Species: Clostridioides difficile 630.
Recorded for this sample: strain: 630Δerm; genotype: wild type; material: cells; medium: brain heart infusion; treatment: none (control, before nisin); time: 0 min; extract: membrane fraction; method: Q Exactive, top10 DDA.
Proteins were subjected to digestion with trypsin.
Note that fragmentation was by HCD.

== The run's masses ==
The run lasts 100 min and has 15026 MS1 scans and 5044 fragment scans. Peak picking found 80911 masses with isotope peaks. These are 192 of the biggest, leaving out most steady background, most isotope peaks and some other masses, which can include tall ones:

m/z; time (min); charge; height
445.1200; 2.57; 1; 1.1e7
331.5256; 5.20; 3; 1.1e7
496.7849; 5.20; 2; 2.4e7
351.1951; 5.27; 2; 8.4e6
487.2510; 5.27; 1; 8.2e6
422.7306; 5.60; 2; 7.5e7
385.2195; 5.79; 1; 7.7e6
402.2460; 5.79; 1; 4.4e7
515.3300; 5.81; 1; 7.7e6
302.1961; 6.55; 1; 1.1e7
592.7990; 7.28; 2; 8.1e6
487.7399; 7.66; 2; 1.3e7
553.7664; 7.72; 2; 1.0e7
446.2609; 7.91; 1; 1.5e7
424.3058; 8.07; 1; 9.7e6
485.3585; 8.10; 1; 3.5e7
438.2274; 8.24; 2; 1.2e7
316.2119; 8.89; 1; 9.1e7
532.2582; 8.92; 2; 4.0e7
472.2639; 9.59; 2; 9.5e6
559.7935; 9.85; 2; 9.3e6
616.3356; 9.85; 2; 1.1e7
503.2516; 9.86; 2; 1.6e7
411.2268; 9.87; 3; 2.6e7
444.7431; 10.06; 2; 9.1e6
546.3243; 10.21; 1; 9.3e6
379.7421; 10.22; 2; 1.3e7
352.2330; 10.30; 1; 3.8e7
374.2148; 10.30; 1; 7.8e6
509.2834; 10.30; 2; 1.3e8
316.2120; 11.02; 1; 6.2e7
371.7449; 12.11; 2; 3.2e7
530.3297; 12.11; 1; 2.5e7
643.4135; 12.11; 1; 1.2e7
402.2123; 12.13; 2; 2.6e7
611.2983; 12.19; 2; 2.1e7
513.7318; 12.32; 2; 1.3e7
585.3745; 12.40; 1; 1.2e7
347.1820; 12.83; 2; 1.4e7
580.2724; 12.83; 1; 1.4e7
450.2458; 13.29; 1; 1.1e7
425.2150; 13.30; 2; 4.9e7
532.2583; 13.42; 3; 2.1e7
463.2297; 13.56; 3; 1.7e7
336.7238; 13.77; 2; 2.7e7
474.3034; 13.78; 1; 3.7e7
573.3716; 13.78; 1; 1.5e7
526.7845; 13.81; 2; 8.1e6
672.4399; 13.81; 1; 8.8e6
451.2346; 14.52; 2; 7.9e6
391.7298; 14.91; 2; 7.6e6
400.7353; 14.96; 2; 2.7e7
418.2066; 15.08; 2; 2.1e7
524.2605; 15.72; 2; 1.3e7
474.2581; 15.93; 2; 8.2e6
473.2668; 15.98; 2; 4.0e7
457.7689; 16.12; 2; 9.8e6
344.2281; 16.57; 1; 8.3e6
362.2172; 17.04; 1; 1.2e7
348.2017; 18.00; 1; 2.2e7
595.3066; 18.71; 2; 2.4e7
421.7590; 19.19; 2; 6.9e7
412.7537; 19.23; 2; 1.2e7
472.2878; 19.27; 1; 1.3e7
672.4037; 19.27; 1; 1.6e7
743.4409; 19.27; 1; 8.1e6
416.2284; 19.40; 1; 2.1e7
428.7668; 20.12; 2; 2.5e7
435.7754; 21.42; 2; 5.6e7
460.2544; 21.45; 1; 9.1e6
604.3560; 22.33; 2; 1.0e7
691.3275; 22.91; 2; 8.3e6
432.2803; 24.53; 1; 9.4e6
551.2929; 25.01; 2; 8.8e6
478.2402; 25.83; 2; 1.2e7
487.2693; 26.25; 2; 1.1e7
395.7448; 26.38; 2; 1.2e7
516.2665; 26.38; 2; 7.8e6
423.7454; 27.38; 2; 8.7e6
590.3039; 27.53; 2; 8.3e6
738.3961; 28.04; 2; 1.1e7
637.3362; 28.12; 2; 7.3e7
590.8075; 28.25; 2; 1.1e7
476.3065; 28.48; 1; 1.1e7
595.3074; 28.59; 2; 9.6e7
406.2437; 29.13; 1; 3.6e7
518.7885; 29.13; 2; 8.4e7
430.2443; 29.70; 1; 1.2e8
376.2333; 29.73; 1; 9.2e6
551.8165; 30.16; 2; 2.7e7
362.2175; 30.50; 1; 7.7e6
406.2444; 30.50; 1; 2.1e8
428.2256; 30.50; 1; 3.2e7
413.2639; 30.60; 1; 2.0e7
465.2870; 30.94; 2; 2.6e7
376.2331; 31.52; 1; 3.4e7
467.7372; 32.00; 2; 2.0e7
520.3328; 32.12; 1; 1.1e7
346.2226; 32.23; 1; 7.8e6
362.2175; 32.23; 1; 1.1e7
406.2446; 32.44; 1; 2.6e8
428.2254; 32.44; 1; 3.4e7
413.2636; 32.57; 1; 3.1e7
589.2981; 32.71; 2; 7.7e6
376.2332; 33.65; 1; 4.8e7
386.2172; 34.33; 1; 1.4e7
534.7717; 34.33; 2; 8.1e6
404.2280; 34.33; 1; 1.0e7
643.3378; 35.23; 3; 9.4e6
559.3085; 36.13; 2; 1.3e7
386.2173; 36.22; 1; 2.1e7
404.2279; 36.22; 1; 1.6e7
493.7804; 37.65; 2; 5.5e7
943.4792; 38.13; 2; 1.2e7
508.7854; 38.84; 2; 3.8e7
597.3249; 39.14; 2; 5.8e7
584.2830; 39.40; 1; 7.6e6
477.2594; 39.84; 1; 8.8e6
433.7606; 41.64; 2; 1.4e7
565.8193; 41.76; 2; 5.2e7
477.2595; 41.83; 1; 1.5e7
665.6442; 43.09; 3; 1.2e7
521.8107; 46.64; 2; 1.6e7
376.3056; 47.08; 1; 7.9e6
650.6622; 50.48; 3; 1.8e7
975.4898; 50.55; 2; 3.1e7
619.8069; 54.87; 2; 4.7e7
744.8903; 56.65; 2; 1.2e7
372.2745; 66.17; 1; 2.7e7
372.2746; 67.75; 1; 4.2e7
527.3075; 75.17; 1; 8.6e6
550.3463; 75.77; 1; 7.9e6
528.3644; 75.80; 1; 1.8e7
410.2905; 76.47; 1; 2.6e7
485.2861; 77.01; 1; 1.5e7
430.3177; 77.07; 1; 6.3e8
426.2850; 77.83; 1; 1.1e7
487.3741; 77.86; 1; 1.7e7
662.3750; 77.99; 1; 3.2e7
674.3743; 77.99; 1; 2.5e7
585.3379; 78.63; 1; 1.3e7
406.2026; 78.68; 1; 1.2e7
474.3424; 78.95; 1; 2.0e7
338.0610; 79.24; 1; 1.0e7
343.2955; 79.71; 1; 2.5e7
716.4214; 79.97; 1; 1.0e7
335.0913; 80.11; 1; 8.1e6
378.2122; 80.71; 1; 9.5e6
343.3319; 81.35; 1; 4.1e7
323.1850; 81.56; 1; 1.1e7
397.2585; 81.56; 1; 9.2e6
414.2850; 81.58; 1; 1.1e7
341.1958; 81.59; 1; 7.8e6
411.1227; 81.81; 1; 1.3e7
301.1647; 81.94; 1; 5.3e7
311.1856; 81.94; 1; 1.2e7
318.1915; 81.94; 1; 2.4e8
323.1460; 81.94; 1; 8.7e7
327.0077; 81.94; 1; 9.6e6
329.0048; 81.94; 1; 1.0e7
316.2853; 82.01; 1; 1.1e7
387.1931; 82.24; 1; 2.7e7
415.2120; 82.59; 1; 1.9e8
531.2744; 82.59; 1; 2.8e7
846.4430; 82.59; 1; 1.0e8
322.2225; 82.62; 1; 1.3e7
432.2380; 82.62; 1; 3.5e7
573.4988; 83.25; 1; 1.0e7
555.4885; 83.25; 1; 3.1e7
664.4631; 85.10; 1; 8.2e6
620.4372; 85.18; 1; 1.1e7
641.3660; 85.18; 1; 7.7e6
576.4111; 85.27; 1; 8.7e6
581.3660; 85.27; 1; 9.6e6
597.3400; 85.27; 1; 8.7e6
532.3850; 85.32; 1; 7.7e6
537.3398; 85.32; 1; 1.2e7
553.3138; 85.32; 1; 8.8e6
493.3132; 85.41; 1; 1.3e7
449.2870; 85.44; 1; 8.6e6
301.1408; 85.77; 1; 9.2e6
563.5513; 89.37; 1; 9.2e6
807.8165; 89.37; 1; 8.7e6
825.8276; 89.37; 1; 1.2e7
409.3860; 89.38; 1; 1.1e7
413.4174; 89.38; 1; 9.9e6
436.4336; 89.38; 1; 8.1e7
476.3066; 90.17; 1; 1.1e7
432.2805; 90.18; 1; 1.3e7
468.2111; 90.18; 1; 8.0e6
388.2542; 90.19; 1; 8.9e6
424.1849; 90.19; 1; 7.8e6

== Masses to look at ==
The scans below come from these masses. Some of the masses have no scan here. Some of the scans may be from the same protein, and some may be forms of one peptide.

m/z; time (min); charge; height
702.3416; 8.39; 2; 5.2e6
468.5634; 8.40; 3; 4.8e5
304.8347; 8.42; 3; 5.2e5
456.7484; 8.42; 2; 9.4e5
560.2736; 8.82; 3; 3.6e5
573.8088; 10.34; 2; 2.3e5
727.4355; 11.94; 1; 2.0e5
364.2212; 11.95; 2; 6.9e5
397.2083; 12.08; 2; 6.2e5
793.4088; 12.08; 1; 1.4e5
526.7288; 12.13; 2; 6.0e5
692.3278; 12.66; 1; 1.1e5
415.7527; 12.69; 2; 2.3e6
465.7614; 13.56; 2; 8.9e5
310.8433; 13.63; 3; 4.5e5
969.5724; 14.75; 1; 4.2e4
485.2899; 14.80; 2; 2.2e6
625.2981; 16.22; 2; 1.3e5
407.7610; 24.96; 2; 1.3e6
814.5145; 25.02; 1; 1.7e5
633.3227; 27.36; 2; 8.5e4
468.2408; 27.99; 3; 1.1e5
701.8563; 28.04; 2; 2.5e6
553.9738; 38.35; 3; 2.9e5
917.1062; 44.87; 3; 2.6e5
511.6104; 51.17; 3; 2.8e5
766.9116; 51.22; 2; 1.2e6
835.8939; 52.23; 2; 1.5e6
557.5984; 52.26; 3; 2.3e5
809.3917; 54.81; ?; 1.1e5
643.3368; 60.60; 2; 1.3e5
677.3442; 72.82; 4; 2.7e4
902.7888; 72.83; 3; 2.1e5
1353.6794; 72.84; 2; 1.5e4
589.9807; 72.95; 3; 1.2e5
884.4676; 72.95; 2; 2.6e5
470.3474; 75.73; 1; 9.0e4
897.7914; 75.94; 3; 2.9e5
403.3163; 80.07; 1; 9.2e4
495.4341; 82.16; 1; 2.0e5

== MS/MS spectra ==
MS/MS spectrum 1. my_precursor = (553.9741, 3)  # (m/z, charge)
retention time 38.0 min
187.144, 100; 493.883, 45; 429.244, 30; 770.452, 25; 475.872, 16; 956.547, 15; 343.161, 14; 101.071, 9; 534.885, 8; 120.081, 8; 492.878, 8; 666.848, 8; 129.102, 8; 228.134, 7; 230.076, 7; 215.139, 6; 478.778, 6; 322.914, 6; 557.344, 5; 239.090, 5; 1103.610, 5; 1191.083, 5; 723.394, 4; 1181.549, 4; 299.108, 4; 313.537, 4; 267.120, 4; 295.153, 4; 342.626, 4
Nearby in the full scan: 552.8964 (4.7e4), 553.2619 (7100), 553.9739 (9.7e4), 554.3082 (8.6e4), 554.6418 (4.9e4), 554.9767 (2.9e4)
Best hit: TIINDFSVNVKPGQK, probability 99%
From: ABC-type transport system, multidrug-family ATP-binding/permease (CD630_22100, Q185Z8)
Interpreted peaks: a2 at 187.14, y4 at 429.24, y7 at 770.45, y9 at 956.55, internal IND at 343.16, Imm-Q at 101.07, Imm-F at 120.08, y12++ at 666.85, y1-H2O at 129.10, internal IN at 228.13, internal ND at 230.08, b2 at 215.14, y9++ at 478.78, y5 at 557.34, y10 at 1103.61, y13++ at 723.39

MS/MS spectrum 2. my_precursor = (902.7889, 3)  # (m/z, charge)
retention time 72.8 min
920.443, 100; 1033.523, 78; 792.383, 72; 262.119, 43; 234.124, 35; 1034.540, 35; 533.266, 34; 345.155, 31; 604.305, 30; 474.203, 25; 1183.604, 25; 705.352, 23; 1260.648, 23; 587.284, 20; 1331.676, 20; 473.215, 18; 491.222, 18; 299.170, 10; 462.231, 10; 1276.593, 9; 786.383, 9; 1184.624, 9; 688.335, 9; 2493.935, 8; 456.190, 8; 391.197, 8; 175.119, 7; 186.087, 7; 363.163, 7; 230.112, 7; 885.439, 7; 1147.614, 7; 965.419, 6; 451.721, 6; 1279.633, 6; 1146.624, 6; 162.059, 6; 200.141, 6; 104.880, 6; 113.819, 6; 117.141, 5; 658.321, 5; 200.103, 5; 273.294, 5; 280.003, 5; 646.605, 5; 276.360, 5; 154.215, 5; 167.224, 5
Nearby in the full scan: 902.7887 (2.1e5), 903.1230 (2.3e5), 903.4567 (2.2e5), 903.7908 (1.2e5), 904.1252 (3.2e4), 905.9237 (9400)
Best hit: NFTQPM(+15.99)TQIAQVANLLQSTAAASER, probability 99%
From: ABC-type transport system, multidrug-family ATP-binding/permease (CD630_22100, Q185Z8)
Interpreted peaks: y9 at 920.44, y10 at 1033.52, y8 at 792.38, b2 at 262.12, a2 at 234.12, y5 at 533.27, b3-H2O at 345.16, y6 at 604.31, b4-NH3 at 474.20, y7 at 705.35, y12 at 1260.65, y6-NH3 at 587.28, y13 at 1331.68, b4-H2O at 473.22, b4 at 491.22, internal AQV at 299.17, y4 at 462.23, b11 at 1276.59, y7-NH3 at 688.34, y3 at 391.20, y1 at 175.12, internal AN at 186.09, b3 at 363.16, internal TQ at 230.11, y9-H2O++ at 451.72, y11 at 1146.62, internal PM(+15.99)TQIA at 658.32, internal AQ at 200.10

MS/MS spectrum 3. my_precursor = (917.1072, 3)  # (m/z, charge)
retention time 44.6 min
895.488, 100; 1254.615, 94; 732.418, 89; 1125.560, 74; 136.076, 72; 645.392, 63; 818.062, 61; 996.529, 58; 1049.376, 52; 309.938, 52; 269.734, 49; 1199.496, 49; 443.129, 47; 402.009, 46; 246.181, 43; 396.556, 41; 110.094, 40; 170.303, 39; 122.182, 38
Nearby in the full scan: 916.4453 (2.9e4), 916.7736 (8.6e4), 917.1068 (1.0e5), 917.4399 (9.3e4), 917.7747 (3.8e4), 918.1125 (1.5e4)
Best hit: YQQEYLGNVN(+0.98)GQVEETYSGQTIVK isolated at M+1, probability 65%; alternatively YQQEYLGN(+0.98)VNGQVEETYSGQTIVK isolated at M+1, probability 10%; alternatively YQ(+0.98)QEYLGNVNGQVEETYSGQTIVK isolated at M+1, probability 5%
From: ABC-type transport system, multidrug-family ATP-binding/permease (CD630_22100, Q185Z8), if the peptide is right
Interpreted peaks under the best match: y8 at 895.49, y11 at 1254.62, y7 at 732.42, y10 at 1125.56, Imm-Y at 136.08, y6 at 645.39, y9 at 996.53, y2 at 246.18

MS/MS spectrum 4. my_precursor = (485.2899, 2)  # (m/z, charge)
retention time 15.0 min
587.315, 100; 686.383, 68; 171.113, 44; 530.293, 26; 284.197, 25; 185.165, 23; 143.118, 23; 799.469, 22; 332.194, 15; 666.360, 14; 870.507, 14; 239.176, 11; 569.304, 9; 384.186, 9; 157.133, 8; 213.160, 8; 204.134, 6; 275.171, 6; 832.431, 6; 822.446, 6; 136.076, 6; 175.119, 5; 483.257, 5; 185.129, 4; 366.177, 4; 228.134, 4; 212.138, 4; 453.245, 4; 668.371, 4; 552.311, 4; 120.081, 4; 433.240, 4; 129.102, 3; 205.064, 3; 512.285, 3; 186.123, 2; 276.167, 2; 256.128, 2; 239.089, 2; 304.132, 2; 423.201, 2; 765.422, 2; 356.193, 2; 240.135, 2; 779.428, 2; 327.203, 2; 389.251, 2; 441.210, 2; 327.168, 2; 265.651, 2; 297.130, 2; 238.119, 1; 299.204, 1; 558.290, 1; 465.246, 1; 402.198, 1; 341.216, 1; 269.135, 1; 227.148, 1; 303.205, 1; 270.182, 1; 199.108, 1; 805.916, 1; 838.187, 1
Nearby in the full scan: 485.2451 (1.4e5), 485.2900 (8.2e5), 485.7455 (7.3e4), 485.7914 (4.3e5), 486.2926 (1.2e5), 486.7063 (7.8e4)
Best hit: VAIVGPTGAGK, probability 99%
From: ABC-type transport system, multidrug-family ATP-binding/permease (CD630_22100, Q185Z8)
Interpreted peaks: y7 at 587.32, y8 at 686.38, b2 at 171.11, y6 at 530.29, b3 at 284.20, internal IV-CO at 185.17, a2 at 143.12, y9 at 799.47, y4 at 332.19, y10 at 870.51, y7-H2O at 569.30, internal PTGAG at 384.19, internal AI-CO at 157.13, internal IV at 213.16, y2 at 204.13, y3 at 275.17, internal AI at 185.13, y8-H2O at 668.37, y5 at 433.24, y1-H2O at 129.10, y6-H2O at 512.29, y2-H2O at 186.12, internal GPT at 256.13, internal PTGA at 327.17, y6++ at 265.65, internal GPT-H2O at 238.12, internal AIVG at 341.22, internal IVG at 270.18, internal PT at 199.11
Apparently also in the isolation window: M(+15.99)GVNYITR (2+, m/z 485.24): y1 at 175.12, b2 at 205.06, y2 at 276.17, b3 at 304.13, y3 at 389.25, y4 at 552.31, y5 at 666.36, y6 at 765.42, y7 at 822.45

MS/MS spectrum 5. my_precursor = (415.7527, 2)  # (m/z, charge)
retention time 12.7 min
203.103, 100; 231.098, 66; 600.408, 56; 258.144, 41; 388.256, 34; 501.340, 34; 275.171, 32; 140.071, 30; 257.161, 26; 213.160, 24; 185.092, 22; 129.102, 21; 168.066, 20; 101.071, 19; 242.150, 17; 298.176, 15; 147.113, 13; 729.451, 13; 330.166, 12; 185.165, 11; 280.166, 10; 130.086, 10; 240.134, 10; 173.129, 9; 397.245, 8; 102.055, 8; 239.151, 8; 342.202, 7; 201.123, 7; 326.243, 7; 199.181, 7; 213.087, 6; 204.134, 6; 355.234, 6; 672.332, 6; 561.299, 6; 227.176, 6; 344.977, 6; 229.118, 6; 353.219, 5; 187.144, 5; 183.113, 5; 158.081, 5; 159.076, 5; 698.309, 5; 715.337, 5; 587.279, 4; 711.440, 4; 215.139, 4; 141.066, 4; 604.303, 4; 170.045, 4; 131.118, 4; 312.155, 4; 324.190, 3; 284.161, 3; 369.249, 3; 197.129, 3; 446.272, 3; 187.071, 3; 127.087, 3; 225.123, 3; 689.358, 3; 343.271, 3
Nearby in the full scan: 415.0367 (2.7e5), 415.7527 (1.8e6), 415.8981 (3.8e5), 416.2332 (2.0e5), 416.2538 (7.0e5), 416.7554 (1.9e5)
Best hit: TEVLIQK, probability 99%
From: ABC-type transport system, multidrug-family ATP-binding/permease (CD630_22100, Q185Z8)
Interpreted peaks: a2 at 203.10, b2 at 231.10, y5 at 600.41, y2-NH3 at 258.14, y3 at 388.26, y4 at 501.34, y2 at 275.17, y2-H2O at 257.16, internal VL at 213.16, y1-H2O at 129.10, Imm-Q at 101.07, internal IQ at 242.15, y1 at 147.11, y6 at 729.45, b3 at 330.17, internal VL-CO at 185.17, y1-NH3 at 130.09, Imm-E at 102.06, internal EVL at 342.20, internal EV-CO at 201.12, internal VLI at 326.24, internal LI-CO at 199.18, b2-H2O at 213.09, internal LIQ at 355.23, internal LI at 227.18, internal EV at 229.12, y6-H2O at 711.44, b3-H2O at 312.16, internal EVL-H2O at 324.19

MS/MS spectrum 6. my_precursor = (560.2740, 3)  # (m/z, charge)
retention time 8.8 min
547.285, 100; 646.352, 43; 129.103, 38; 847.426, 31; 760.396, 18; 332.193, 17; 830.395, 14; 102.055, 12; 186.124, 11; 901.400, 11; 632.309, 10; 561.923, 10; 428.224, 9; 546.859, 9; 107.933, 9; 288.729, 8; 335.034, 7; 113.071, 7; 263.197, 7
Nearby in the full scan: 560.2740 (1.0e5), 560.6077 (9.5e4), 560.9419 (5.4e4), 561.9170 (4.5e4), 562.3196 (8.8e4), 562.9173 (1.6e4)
Best hit: M(+15.99)KLNEEASNVSQGQK, probability 90%
From: ABC-type transport system, multidrug-family ATP-binding/permease (CD630_22100, Q185Z8)
Interpreted peaks: y5 at 547.29, y6 at 646.35, y1-H2O at 129.10, y8 at 847.43, y7 at 760.40, y3 at 332.19, y8-NH3 at 830.40, Imm-E at 102.06, b5 at 632.31

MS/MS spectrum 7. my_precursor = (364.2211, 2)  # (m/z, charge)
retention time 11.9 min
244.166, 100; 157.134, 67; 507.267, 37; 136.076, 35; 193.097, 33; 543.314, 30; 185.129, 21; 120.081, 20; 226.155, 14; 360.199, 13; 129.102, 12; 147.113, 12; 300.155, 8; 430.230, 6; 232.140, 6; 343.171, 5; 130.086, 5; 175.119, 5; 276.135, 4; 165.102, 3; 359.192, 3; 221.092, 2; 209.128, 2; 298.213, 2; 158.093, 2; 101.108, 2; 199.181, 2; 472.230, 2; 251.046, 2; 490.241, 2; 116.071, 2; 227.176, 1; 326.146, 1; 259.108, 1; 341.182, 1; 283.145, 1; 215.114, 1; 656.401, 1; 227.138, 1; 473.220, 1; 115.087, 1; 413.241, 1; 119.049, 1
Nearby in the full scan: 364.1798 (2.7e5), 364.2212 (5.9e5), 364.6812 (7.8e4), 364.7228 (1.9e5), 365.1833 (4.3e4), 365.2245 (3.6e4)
Best hit: AILADPK, probability 99%
From: ABC-type transport system, multidrug-family ATP-binding/permease (CD630_22100, Q185Z8)
Interpreted peaks: y2 at 244.17, a2 at 157.13, y5 at 543.31, b2 at 185.13, y2-H2O at 226.16, y1-H2O at 129.10, y1 at 147.11, internal LAD at 300.16, y4 at 430.23, y1-NH3 at 130.09, y3 at 359.19, b3 at 298.21, Imm-K at 101.11, internal IL-CO at 199.18, internal IL at 227.18, y3-H2O at 341.18, y6 at 656.40, y2-NH3 at 227.14, internal ILAD at 413.24

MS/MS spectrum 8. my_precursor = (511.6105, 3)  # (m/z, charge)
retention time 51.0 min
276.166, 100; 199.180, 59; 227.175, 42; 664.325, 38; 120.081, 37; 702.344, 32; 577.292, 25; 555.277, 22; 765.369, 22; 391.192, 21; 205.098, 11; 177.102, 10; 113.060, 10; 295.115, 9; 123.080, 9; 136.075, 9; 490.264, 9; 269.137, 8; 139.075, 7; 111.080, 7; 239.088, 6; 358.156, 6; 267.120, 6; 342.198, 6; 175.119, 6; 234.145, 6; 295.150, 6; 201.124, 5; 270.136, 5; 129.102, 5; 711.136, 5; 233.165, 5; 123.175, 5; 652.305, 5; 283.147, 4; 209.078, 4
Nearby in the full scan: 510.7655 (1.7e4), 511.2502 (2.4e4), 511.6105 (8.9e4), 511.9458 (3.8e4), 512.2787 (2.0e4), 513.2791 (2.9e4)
Best hit: ILILDEATSSVDTR, probability 99%
From: ABC-type transport system, multidrug-family ATP-binding/permease (CD630_22100, Q185Z8)
Interpreted peaks: y2 at 276.17, a2 at 199.18, b2 at 227.18, y6 at 664.33, y5 at 577.29, y7 at 765.37, y3 at 391.19, y4 at 490.26, y1 at 175.12

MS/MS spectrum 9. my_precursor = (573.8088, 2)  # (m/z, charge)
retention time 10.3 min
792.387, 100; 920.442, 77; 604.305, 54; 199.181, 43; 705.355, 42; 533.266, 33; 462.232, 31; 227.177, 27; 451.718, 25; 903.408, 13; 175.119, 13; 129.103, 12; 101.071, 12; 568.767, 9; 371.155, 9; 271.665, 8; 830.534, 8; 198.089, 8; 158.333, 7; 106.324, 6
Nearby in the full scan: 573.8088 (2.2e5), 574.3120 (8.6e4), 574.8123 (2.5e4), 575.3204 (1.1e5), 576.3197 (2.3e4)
Compared with scan 2, the neutral mass is about 1559.74 Da lighter. Recurring here: scan 2's y1, y4, y5, y6, y7, y8 and y9.
Best hit: LLQSTAAASER, probability 99%
From: ABC-type transport system, multidrug-family ATP-binding/permease (CD630_22100, Q185Z8)
Interpreted peaks: y8 at 792.39, y9 at 920.44, y6 at 604.31, a2 at 199.18, y7 at 705.36, y5 at 533.27, y4 at 462.23, b2 at 227.18, y9-H2O++ at 451.72, y1 at 175.12, Imm-Q at 101.07

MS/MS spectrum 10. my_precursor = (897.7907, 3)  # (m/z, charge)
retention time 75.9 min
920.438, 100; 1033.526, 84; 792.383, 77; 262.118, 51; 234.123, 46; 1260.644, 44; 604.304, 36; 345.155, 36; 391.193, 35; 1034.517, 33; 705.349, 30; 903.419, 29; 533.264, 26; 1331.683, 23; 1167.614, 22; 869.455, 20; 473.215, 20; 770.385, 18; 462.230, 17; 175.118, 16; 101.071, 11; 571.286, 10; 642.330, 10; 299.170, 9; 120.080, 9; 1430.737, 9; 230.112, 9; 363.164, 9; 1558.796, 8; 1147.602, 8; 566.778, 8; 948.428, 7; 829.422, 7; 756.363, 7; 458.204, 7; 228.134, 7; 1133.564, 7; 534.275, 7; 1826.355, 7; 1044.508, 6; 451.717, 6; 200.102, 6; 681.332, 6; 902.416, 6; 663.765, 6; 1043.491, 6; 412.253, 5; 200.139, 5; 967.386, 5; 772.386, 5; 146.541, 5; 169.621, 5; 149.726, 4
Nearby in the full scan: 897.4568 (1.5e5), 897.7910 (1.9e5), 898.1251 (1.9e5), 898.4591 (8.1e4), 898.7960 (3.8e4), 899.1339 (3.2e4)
Best hit: NFTQPMTQIAQVANLLQSTAAASER isolated at M+1, probability 99%
From: ABC-type transport system, multidrug-family ATP-binding/permease (CD630_22100, Q185Z8)
Interpreted peaks: y9 at 920.44, y10 at 1033.53, y8 at 792.38, b2 at 262.12, a2 at 234.12, y12 at 1260.64, y6 at 604.30, b3-H2O at 345.16, y3 at 391.19, y7 at 705.35, y9-NH3 at 903.42, y5 at 533.26, y13 at 1331.68, b4-H2O at 473.22, y4 at 462.23, y1 at 175.12, Imm-Q at 101.07, internal PMTQI at 571.29, internal PMTQIA at 642.33, internal AQV at 299.17, Imm-F at 120.08, internal TQ at 230.11, b3 at 363.16, y15 at 1558.80, b8 at 948.43, internal TQPM at 458.20, internal QV at 228.13, y9-H2O++ at 451.72, internal AQ at 200.10, y9-H2O at 902.42, b9-H2O at 1043.49, internal IAQV at 412.25, internal QV-CO at 200.14

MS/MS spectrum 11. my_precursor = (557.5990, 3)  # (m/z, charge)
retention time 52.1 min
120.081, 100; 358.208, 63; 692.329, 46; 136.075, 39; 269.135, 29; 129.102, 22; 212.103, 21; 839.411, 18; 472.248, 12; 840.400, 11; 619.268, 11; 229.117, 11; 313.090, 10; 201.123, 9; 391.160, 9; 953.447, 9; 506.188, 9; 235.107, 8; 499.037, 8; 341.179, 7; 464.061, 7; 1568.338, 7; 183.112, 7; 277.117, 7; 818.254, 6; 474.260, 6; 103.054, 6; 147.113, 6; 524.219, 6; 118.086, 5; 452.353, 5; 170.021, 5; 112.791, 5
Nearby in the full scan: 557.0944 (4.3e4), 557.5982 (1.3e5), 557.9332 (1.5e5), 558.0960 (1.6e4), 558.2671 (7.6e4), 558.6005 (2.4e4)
Best hit: IDFENVNFGYNPNK, probability 99%
From: ABC-type transport system, multidrug-family ATP-binding/permease (CD630_22100, Q185Z8)
Interpreted peaks: Imm-F at 120.08, y3 at 358.21, y6 at 692.33, Imm-Y at 136.08, y1-H2O at 129.10, internal NP at 212.10, y7 at 839.41, y4 at 472.25, b5 at 619.27, b2 at 229.12, a2 at 201.12, internal FEN at 391.16, y8 at 953.45, internal DFEN at 506.19, y3-NH3 at 341.18, internal FE at 277.12, y1 at 147.11

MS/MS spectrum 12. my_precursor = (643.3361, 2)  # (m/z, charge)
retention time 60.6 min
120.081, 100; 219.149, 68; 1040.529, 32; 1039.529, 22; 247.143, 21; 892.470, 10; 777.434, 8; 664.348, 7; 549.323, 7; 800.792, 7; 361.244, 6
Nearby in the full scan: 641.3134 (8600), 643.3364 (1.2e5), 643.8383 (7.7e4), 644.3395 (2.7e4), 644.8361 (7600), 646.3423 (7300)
Best hit: FVFDLDSTLTK, probability 99%
From: phosphoserine phosphatase (CD630_02410, Q18CY3)
Interpreted peaks: Imm-F at 120.08, a2 at 219.15, y9 at 1039.53, b2 at 247.14, y7 at 777.43, y6 at 664.35, y5 at 549.32, y3 at 361.24

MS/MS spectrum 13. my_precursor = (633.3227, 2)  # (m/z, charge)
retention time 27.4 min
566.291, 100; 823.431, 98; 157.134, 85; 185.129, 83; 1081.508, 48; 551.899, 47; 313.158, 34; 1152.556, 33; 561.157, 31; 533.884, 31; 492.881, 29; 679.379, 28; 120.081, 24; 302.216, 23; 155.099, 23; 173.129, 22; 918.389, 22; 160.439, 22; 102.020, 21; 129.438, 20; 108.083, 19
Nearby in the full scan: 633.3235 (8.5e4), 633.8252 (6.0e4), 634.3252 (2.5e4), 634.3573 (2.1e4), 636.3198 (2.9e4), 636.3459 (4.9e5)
Best hit: IAEEGSLSFGQK, probability 90%
From: PTS system, tagatose-specific IIABC component (tagABC, Q184R2)
Interpreted peaks: y5 at 566.29, y8 at 823.43, a2 at 157.13, b2 at 185.13, y10 at 1081.51, y11 at 1152.56, y6 at 679.38, Imm-F at 120.08

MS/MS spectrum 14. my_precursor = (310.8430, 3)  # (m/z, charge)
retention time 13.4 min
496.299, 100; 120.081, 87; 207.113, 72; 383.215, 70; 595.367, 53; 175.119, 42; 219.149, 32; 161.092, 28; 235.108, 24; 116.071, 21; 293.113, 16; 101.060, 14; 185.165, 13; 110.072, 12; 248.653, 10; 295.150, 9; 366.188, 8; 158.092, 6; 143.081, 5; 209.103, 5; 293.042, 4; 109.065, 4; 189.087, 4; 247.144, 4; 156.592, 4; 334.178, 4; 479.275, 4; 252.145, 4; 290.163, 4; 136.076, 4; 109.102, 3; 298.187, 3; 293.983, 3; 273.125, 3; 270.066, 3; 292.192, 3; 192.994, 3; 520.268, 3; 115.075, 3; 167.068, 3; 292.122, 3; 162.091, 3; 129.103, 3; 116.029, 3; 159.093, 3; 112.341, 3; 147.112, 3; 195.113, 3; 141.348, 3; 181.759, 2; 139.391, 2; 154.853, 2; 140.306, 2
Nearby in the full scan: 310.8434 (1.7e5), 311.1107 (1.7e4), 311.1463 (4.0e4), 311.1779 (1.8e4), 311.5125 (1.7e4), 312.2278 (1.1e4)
Best hit: TSFVIAHR, probability 99%
From: ABC-type transport system, multidrug-family ATP-binding/permease (CD630_22100, Q185Z8)
Interpreted peaks: y4 at 496.30, Imm-F at 120.08, internal SF-CO at 207.11, y3 at 383.22, y5 at 595.37, y1 at 175.12, internal FV-CO at 219.15, a2 at 161.09, internal SF at 235.11, Imm-H at 110.07, y4++ at 248.65, y2-NH3 at 295.15, y3-NH3 at 366.19, y1-NH3 at 158.09, internal AH at 209.10, b2 at 189.09, internal FV at 247.14, y2++ at 156.59, internal SFV at 334.18, y4-NH3 at 479.28, y5++ at 298.19

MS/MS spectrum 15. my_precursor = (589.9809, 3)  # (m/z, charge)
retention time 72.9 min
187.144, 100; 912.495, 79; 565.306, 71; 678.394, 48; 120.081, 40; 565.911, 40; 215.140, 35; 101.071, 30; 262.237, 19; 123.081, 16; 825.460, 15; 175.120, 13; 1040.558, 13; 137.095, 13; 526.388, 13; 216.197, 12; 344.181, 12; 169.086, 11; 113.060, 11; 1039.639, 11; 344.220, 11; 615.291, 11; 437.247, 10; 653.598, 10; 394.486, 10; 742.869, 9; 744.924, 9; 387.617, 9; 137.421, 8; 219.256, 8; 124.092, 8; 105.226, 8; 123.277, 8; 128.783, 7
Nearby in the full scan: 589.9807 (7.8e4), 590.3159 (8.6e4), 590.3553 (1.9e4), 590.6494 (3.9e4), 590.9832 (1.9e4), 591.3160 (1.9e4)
Best hit: TIEVGDIQSFIQYVR, probability 99%
From: ABC-type transport system, multidrug-family ATP-binding/permease (CD630_22100, Q185Z8)
Interpreted peaks: a2 at 187.14, y7 at 912.50, y4 at 565.31, y5 at 678.39, Imm-F at 120.08, b2 at 215.14, Imm-Q at 101.07, y6 at 825.46, y1 at 175.12, y8 at 1040.56, b3 at 344.18, b6 at 615.29, y3 at 437.25

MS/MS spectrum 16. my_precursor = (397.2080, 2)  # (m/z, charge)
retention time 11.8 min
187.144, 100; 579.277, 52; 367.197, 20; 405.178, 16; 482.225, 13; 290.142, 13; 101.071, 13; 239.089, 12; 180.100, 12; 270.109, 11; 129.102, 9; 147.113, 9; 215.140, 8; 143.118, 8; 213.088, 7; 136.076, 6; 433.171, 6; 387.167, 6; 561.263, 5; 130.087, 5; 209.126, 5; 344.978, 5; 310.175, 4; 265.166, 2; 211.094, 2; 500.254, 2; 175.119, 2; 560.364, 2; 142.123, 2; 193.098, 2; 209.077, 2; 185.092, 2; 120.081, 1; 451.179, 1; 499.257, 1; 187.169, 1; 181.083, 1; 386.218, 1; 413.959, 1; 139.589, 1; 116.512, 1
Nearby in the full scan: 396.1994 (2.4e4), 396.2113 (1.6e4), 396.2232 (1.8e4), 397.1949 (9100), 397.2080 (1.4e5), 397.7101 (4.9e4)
Best hit: TLPDGYK, probability 98%
From: ABC-type transport system, multidrug-family ATP-binding/permease (CD630_22100, Q185Z8)
Interpreted peaks: a2 at 187.14, y5 at 579.28, y3 at 367.20, y4 at 482.23, y5++ at 290.14, internal PDG at 270.11, y1-H2O at 129.10, y1 at 147.11, b2 at 215.14, internal PD at 213.09, Imm-Y at 136.08, internal PDGY at 433.17, y5-H2O at 561.26, y1-NH3 at 130.09, y2 at 310.18, internal PD-CO at 185.09

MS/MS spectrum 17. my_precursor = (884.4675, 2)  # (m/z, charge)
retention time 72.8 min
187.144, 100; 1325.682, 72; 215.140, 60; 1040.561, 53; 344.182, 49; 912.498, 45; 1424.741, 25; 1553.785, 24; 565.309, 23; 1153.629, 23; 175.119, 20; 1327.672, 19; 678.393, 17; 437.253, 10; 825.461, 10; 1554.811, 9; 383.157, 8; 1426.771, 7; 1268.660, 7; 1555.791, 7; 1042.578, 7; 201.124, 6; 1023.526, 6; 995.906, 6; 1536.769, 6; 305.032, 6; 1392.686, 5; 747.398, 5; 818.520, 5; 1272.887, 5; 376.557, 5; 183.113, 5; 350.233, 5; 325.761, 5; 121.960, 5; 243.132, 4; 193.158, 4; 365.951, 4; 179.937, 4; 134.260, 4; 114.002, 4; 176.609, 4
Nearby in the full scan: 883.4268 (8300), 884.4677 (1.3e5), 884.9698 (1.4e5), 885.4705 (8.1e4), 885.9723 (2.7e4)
Same neutral mass as scan 15, at another charge and at about the same time. Shared peaks include scan 15's b3, y1, y3, y4, y5, y6, y7 and y8.
Best hit: TIEVGDIQSFIQYVR, probability 99%
From: ABC-type transport system, multidrug-family ATP-binding/permease (CD630_22100, Q185Z8)
Interpreted peaks: a2 at 187.14, y11 at 1325.68, b2 at 215.14, y8 at 1040.56, b3 at 344.18, y7 at 912.50, y12 at 1424.74, y13 at 1553.79, y4 at 565.31, y9 at 1153.63, y1 at 175.12, y5 at 678.39, y3 at 437.25, y6 at 825.46, y10 at 1268.66, y8-NH3 at 1023.53, y13-NH3 at 1536.77, internal IE at 243.13

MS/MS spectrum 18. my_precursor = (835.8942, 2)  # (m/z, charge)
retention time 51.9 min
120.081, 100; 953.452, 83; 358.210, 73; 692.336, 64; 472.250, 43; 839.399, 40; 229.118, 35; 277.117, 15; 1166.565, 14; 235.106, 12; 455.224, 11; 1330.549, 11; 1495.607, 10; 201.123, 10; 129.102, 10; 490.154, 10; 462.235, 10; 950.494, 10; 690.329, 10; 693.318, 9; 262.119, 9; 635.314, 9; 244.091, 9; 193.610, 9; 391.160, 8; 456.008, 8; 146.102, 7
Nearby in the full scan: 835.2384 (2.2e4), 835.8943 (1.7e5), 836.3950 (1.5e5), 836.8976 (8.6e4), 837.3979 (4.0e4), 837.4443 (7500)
Same neutral mass as scan 11, at another charge and at about the same time. Shared peaks include that scan's b2, y3, y4, y6, y7 and y8.
Best hit: IDFENVNFGYNPNK, probability 99%
From: ABC-type transport system, multidrug-family ATP-binding/permease (CD630_22100, Q185Z8)
Interpreted peaks: Imm-F at 120.08, y8 at 953.45, y3 at 358.21, y6 at 692.34, y4 at 472.25, y7 at 839.40, b2 at 229.12, internal FE at 277.12, y10 at 1166.57, y4-NH3 at 455.22, a2 at 201.12, y1-H2O at 129.10, internal NF at 262.12, y5 at 635.31, internal EN at 244.09, internal FEN at 391.16

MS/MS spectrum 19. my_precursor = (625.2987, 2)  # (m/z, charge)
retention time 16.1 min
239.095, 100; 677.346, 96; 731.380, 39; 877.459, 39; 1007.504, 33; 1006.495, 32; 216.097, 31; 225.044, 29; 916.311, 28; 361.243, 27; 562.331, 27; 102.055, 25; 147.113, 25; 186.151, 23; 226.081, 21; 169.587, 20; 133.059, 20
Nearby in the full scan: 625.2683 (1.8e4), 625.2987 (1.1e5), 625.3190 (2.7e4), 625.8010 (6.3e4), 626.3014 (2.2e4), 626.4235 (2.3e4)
Best hit: NEESIDSNLTK, probability 98%
From: Uncharacterized protein (CD630_02720, Q18D11)
Interpreted peaks: y6 at 677.35, y8 at 877.46, y9 iso1 at 1007.50, y9 at 1006.50, a2 at 216.10, y3 at 361.24, Imm-E at 102.06, y1 at 147.11, b2-H2O at 226.08

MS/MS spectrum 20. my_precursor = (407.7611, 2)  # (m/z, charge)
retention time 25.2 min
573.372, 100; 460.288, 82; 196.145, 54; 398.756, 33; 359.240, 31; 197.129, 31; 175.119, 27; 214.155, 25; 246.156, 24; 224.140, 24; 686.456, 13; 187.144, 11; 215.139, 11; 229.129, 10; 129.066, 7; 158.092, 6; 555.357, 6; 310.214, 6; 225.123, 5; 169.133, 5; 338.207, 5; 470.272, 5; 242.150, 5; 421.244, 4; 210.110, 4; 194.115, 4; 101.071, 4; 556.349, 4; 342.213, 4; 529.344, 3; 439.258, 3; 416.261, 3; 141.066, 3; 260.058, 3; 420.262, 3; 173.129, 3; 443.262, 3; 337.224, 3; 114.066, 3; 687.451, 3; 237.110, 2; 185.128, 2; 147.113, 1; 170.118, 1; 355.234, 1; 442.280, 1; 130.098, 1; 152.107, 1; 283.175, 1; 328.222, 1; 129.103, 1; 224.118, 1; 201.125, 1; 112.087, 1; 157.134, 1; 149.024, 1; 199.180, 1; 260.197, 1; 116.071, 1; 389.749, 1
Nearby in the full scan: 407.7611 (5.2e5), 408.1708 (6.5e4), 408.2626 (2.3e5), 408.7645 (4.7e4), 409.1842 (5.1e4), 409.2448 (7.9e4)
Best hit: QLLTIAR, probability 99%
From: ABC-type transport system, multidrug-family ATP-binding/permease (CD630_22100, Q185Z8)
Interpreted peaks: y5 at 573.37, y4 at 460.29, parent-H2O++ at 398.76, y3 at 359.24, internal LT-H2O at 197.13, y1 at 175.12, a2 at 214.16, y2 at 246.16, b2-H2O at 224.14, y6 at 686.46, internal LT-CO at 187.14, internal LT at 215.14, y2-NH3 at 229.13, y1-NH3 at 158.09, y5-H2O at 555.36, internal LLT-H2O at 310.21, b2-NH3 at 225.12, b3-NH3 at 338.21, b2 at 242.15, a1 at 101.07, y5-NH3 at 556.35, y3-NH3 at 342.21, b4-NH3 at 439.26, y4-NH3 at 443.26, b3-H2O at 337.22, internal IA at 185.13, b3 at 355.23, y4-H2O at 442.28, internal LLT at 328.22, Imm-R-NH3 at 112.09, internal IA-CO at 157.13

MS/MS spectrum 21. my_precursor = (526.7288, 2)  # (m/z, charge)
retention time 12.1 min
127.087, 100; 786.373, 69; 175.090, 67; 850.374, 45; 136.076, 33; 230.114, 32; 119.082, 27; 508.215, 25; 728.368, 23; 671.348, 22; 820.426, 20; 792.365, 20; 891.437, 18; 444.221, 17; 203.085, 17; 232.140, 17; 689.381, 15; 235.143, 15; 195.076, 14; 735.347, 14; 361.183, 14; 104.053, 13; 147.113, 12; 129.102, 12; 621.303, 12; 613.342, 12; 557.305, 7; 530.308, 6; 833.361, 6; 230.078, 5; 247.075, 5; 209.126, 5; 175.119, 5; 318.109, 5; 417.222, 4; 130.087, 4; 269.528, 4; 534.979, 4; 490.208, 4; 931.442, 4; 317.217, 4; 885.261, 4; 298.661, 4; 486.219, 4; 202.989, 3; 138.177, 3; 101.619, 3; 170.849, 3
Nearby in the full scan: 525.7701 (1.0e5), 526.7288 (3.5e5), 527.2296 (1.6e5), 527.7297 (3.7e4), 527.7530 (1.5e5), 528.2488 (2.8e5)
Best hit: AMDNLM(+15.99)EGR, probability 99%
From: ABC-type transport system, multidrug-family ATP-binding/permease (CD630_22100, Q185Z8)
Interpreted peaks: y7-CH4SO at 786.37, a2 at 175.09, y7 at 850.37, y4 at 508.22, y6-CH4SO at 671.35, y4-CH4SO at 444.22, b2 at 203.09, y2 at 232.14, y6 at 735.35, y3 at 361.18, Imm-M at 104.05, y5 at 621.30, y5-CH4SO at 557.31, y1 at 175.12, b3 at 318.11, y4-H2O at 490.21

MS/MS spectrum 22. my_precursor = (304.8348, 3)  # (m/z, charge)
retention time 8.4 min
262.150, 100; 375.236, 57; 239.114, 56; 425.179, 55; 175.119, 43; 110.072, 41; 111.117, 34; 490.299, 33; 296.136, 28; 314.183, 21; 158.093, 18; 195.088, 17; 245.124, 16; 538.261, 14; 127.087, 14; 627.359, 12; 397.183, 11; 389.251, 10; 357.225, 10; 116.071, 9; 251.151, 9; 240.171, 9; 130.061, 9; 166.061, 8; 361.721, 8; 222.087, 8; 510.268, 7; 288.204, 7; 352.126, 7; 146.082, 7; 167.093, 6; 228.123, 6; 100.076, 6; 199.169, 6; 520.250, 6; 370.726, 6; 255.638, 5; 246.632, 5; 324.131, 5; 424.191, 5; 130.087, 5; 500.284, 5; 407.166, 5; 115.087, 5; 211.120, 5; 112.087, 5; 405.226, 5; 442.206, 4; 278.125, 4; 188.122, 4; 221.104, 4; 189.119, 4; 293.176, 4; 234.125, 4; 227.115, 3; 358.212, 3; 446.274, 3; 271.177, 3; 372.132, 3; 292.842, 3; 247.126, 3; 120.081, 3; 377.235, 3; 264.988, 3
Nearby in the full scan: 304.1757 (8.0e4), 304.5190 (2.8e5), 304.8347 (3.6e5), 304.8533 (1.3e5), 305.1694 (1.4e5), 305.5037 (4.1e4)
Best hit: THGEILSR, probability 99%
From: ABC-type transport system, multidrug-family ATP-binding/permease (CD630_22100, Q185Z8)
Interpreted peaks: y2 at 262.15, y3 at 375.24, b2 at 239.11, b4 at 425.18, y1 at 175.12, Imm-H at 110.07, b3 at 296.14, y1-NH3 at 158.09, internal HG at 195.09, y2-NH3 at 245.12, b5 at 538.26, a4 at 397.18, y3-H2O at 357.23, a5 at 510.27, internal HG-CO at 167.09, b5-H2O at 520.25, internal HGE at 324.13, b4-H2O at 407.17, a2 at 211.12, Imm-R-NH3 at 112.09, b3-H2O at 278.13, y3++ at 188.12, b2-H2O at 221.10, y3-NH3 at 358.21

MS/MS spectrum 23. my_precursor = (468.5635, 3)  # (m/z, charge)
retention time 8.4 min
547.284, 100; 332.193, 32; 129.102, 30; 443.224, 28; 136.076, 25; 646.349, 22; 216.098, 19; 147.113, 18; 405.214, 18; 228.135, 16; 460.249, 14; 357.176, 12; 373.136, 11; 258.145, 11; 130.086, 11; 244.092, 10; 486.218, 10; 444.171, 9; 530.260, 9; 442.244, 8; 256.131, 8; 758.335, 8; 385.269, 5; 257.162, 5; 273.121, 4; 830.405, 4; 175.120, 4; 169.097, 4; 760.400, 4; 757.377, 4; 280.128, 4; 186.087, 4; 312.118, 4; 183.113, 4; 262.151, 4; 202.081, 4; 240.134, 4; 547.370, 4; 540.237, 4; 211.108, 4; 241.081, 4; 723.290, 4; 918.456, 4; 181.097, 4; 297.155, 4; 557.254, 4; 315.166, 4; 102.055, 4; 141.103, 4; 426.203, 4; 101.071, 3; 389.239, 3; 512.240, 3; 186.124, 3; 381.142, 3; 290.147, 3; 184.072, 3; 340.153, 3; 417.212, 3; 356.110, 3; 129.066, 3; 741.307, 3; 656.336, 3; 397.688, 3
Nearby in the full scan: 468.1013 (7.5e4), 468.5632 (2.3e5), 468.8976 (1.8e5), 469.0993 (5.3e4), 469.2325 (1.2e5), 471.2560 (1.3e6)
Compared with scan 6, this peptide measures about 275.13 Da lighter. The peaks in common include scan 6's y3, y5, y6 and y7. Shifted by that mass: scan 6's b5 to 357.18 (b3 here).
Best hit: LNEEASNVSQGQK, probability 99%
From: ABC-type transport system, multidrug-family ATP-binding/permease (CD630_22100, Q185Z8)
Interpreted peaks: y5 at 547.28, y3 at 332.19, y1-H2O at 129.10, y4-NH3 at 443.22, y6 at 646.35, internal SQ at 216.10, y1 at 147.11, b2 at 228.14, y4 at 460.25, b3 at 357.18, internal NEE at 373.14, y2-NH3 at 258.15, y1-NH3 at 130.09, internal NE at 244.09, b4 at 486.22, internal NEEA at 444.17, y5-NH3 at 530.26, b7 at 758.34, y2-H2O at 257.16, internal ASN at 273.12, y8-NH3 at 830.41, y7 at 760.40, internal QG at 186.09, internal SN at 202.08, b5-NH3 at 540.24, b2-NH3 at 211.11, y9 at 918.46, b5 at 557.25, y3-NH3 at 315.17, Imm-E at 102.06, Imm-Q at 101.07, internal SN-H2O at 184.07, b3-NH3 at 340.15, b7-NH3 at 741.31

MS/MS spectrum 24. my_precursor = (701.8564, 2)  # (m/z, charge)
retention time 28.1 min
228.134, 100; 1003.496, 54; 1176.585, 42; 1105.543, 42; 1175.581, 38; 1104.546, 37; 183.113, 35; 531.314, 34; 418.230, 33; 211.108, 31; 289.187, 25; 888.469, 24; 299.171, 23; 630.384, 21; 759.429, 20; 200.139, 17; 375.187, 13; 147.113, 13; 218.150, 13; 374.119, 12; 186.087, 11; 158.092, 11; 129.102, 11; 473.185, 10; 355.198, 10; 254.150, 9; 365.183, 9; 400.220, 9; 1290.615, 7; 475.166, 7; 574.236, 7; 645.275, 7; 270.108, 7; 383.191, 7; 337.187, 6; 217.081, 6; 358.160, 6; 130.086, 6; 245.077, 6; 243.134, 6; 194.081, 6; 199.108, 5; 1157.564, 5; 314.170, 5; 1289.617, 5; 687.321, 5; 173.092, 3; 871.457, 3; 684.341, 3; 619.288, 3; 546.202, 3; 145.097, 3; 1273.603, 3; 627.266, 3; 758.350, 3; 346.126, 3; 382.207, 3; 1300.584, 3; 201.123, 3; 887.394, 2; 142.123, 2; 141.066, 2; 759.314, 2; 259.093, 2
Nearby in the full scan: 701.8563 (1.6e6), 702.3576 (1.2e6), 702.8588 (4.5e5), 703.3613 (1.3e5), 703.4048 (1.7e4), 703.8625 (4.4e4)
Best hit: LNATDEEVIEAAK, probability 99%
From: ABC-type transport system, multidrug-family ATP-binding/permease (CD630_22100, Q185Z8)
Interpreted peaks: b2 at 228.13, y9 at 1003.50, y11 iso1 at 1176.59, y10 iso1 at 1105.54, y11 at 1175.58, y10 at 1104.55, y5 at 531.31, y4 at 418.23, b2-NH3 at 211.11, y3 at 289.19, y8 at 888.47, b3 at 299.17, y6 at 630.38, y7 at 759.43, a2 at 200.14, y1 at 147.11, y2 at 218.15, internal DEE at 374.12, internal NA at 186.09, internal NA-CO at 158.09, y1-H2O at 129.10, internal DEEV at 473.19, b4 at 400.22, y12 iso1 at 1290.62, internal TDEE at 475.17, b4-NH3 at 383.19, internal TD at 217.08, internal EEV at 358.16, y1-NH3 at 130.09, internal DE at 245.08, internal IE at 243.13, y11-H2O at 1157.56, internal IEA at 314.17, y12 at 1289.62, internal AT at 173.09, internal AT-CO at 145.10, b6-NH3 at 627.27, internal TDE at 346.13, b4-H2O at 382.21, y2-NH3 at 201.12, internal EE at 259.09

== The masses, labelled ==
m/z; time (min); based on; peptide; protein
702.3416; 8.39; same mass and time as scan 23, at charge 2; LNEEASNVSQGQK; ABC-type transport system, multidrug-family ATP-binding/permease (Q185Z8)
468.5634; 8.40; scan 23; LNEEASNVSQGQK; ABC-type transport system, multidrug-family ATP-binding/permease (Q185Z8)
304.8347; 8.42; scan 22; THGEILSR; ABC-type transport system, multidrug-family ATP-binding/permease (Q185Z8)
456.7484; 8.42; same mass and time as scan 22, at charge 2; THGEILSR; ABC-type transport system, multidrug-family ATP-binding/permease (Q185Z8)
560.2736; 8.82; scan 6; M(+15.99)KLNEEASNVSQGQK; ABC-type transport system, multidrug-family ATP-binding/permease (Q185Z8)
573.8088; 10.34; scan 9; LLQSTAAASER; ABC-type transport system, multidrug-family ATP-binding/permease (Q185Z8)
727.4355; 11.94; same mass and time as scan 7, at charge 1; AILADPK; ABC-type transport system, multidrug-family ATP-binding/permease (Q185Z8)
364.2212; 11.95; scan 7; AILADPK; ABC-type transport system, multidrug-family ATP-binding/permease (Q185Z8)
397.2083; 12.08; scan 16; TLPDGYK; ABC-type transport system, multidrug-family ATP-binding/permease (Q185Z8)
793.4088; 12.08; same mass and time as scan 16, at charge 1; TLPDGYK; ABC-type transport system, multidrug-family ATP-binding/permease (Q185Z8)
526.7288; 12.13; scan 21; AMDNLM(+15.99)EGR; ABC-type transport system, multidrug-family ATP-binding/permease (Q185Z8)
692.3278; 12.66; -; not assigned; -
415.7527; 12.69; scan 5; TEVLIQK; ABC-type transport system, multidrug-family ATP-binding/permease (Q185Z8)
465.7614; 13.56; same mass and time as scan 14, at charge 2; TSFVIAHR; ABC-type transport system, multidrug-family ATP-binding/permease (Q185Z8)
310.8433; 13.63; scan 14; TSFVIAHR; ABC-type transport system, multidrug-family ATP-binding/permease (Q185Z8)
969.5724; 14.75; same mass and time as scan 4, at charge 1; VAIVGPTGAGK; ABC-type transport system, multidrug-family ATP-binding/permease (Q185Z8)
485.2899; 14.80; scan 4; VAIVGPTGAGK; ABC-type transport system, multidrug-family ATP-binding/permease (Q185Z8)
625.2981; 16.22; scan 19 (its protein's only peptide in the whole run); NEESIDSNLTK; Uncharacterized protein (Q18D11) (rests on one peptide)
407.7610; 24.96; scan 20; QLLTIAR; ABC-type transport system, multidrug-family ATP-binding/permease (Q185Z8)
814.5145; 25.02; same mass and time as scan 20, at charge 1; QLLTIAR; ABC-type transport system, multidrug-family ATP-binding/permease (Q185Z8)
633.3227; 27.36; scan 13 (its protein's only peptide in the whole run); IAEEGSLSFGQK; tagABC (rests on one peptide)
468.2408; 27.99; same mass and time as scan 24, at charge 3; LNATDEEVIEAAK; ABC-type transport system, multidrug-family ATP-binding/permease (Q185Z8)
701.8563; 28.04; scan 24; LNATDEEVIEAAK; ABC-type transport system, multidrug-family ATP-binding/permease (Q185Z8)
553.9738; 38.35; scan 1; TIINDFSVNVKPGQK; ABC-type transport system, multidrug-family ATP-binding/permease (Q185Z8)
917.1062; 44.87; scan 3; YQQEYLGNVN(+0.98)GQVEETYSGQTIVK isolated at M+1 (uncertain); ABC-type transport system, multidrug-family ATP-binding/permease (Q185Z8), if the peptide is right
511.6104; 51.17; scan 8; ILILDEATSSVDTR; ABC-type transport system, multidrug-family ATP-binding/permease (Q185Z8)
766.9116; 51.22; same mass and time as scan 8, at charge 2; ILILDEATSSVDTR; ABC-type transport system, multidrug-family ATP-binding/permease (Q185Z8)
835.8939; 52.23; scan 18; IDFENVNFGYNPNK; ABC-type transport system, multidrug-family ATP-binding/permease (Q185Z8)
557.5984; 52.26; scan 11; IDFENVNFGYNPNK; ABC-type transport system, multidrug-family ATP-binding/permease (Q185Z8)
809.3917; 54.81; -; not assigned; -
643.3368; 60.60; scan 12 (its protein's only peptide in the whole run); FVFDLDSTLTK; phosphoserine phosphatase (Q18CY3) (rests on one peptide)
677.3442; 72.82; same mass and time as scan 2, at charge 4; NFTQPM(+15.99)TQIAQVANLLQSTAAASER; ABC-type transport system, multidrug-family ATP-binding/permease (Q185Z8)
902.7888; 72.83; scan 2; NFTQPM(+15.99)TQIAQVANLLQSTAAASER; ABC-type transport system, multidrug-family ATP-binding/permease (Q185Z8)
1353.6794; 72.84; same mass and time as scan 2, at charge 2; NFTQPM(+15.99)TQIAQVANLLQSTAAASER; ABC-type transport system, multidrug-family ATP-binding/permease (Q185Z8)
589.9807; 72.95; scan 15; TIEVGDIQSFIQYVR; ABC-type transport system, multidrug-family ATP-binding/permease (Q185Z8)
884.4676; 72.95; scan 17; TIEVGDIQSFIQYVR; ABC-type transport system, multidrug-family ATP-binding/permease (Q185Z8)
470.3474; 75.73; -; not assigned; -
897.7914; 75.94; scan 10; NFTQPMTQIAQVANLLQSTAAASER isolated at M+1; ABC-type transport system, multidrug-family ATP-binding/permease (Q185Z8)
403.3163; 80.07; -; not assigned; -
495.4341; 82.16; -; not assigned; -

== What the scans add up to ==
- Scans 1, 2, 4, 5, 6, 7, 8, 9, 10, 11, 14, 15, 16, 17, 18, 20, 21, 22, 23 and 24: 17 peptides of ABC-type transport system, multidrug-family ATP-binding/permease (CD630_22100, Q185Z8). These scans cover residues 144-151, 302-341, 368-407, 467-479 and 489-562 of its 610 residues. Scan 3 may belong here too.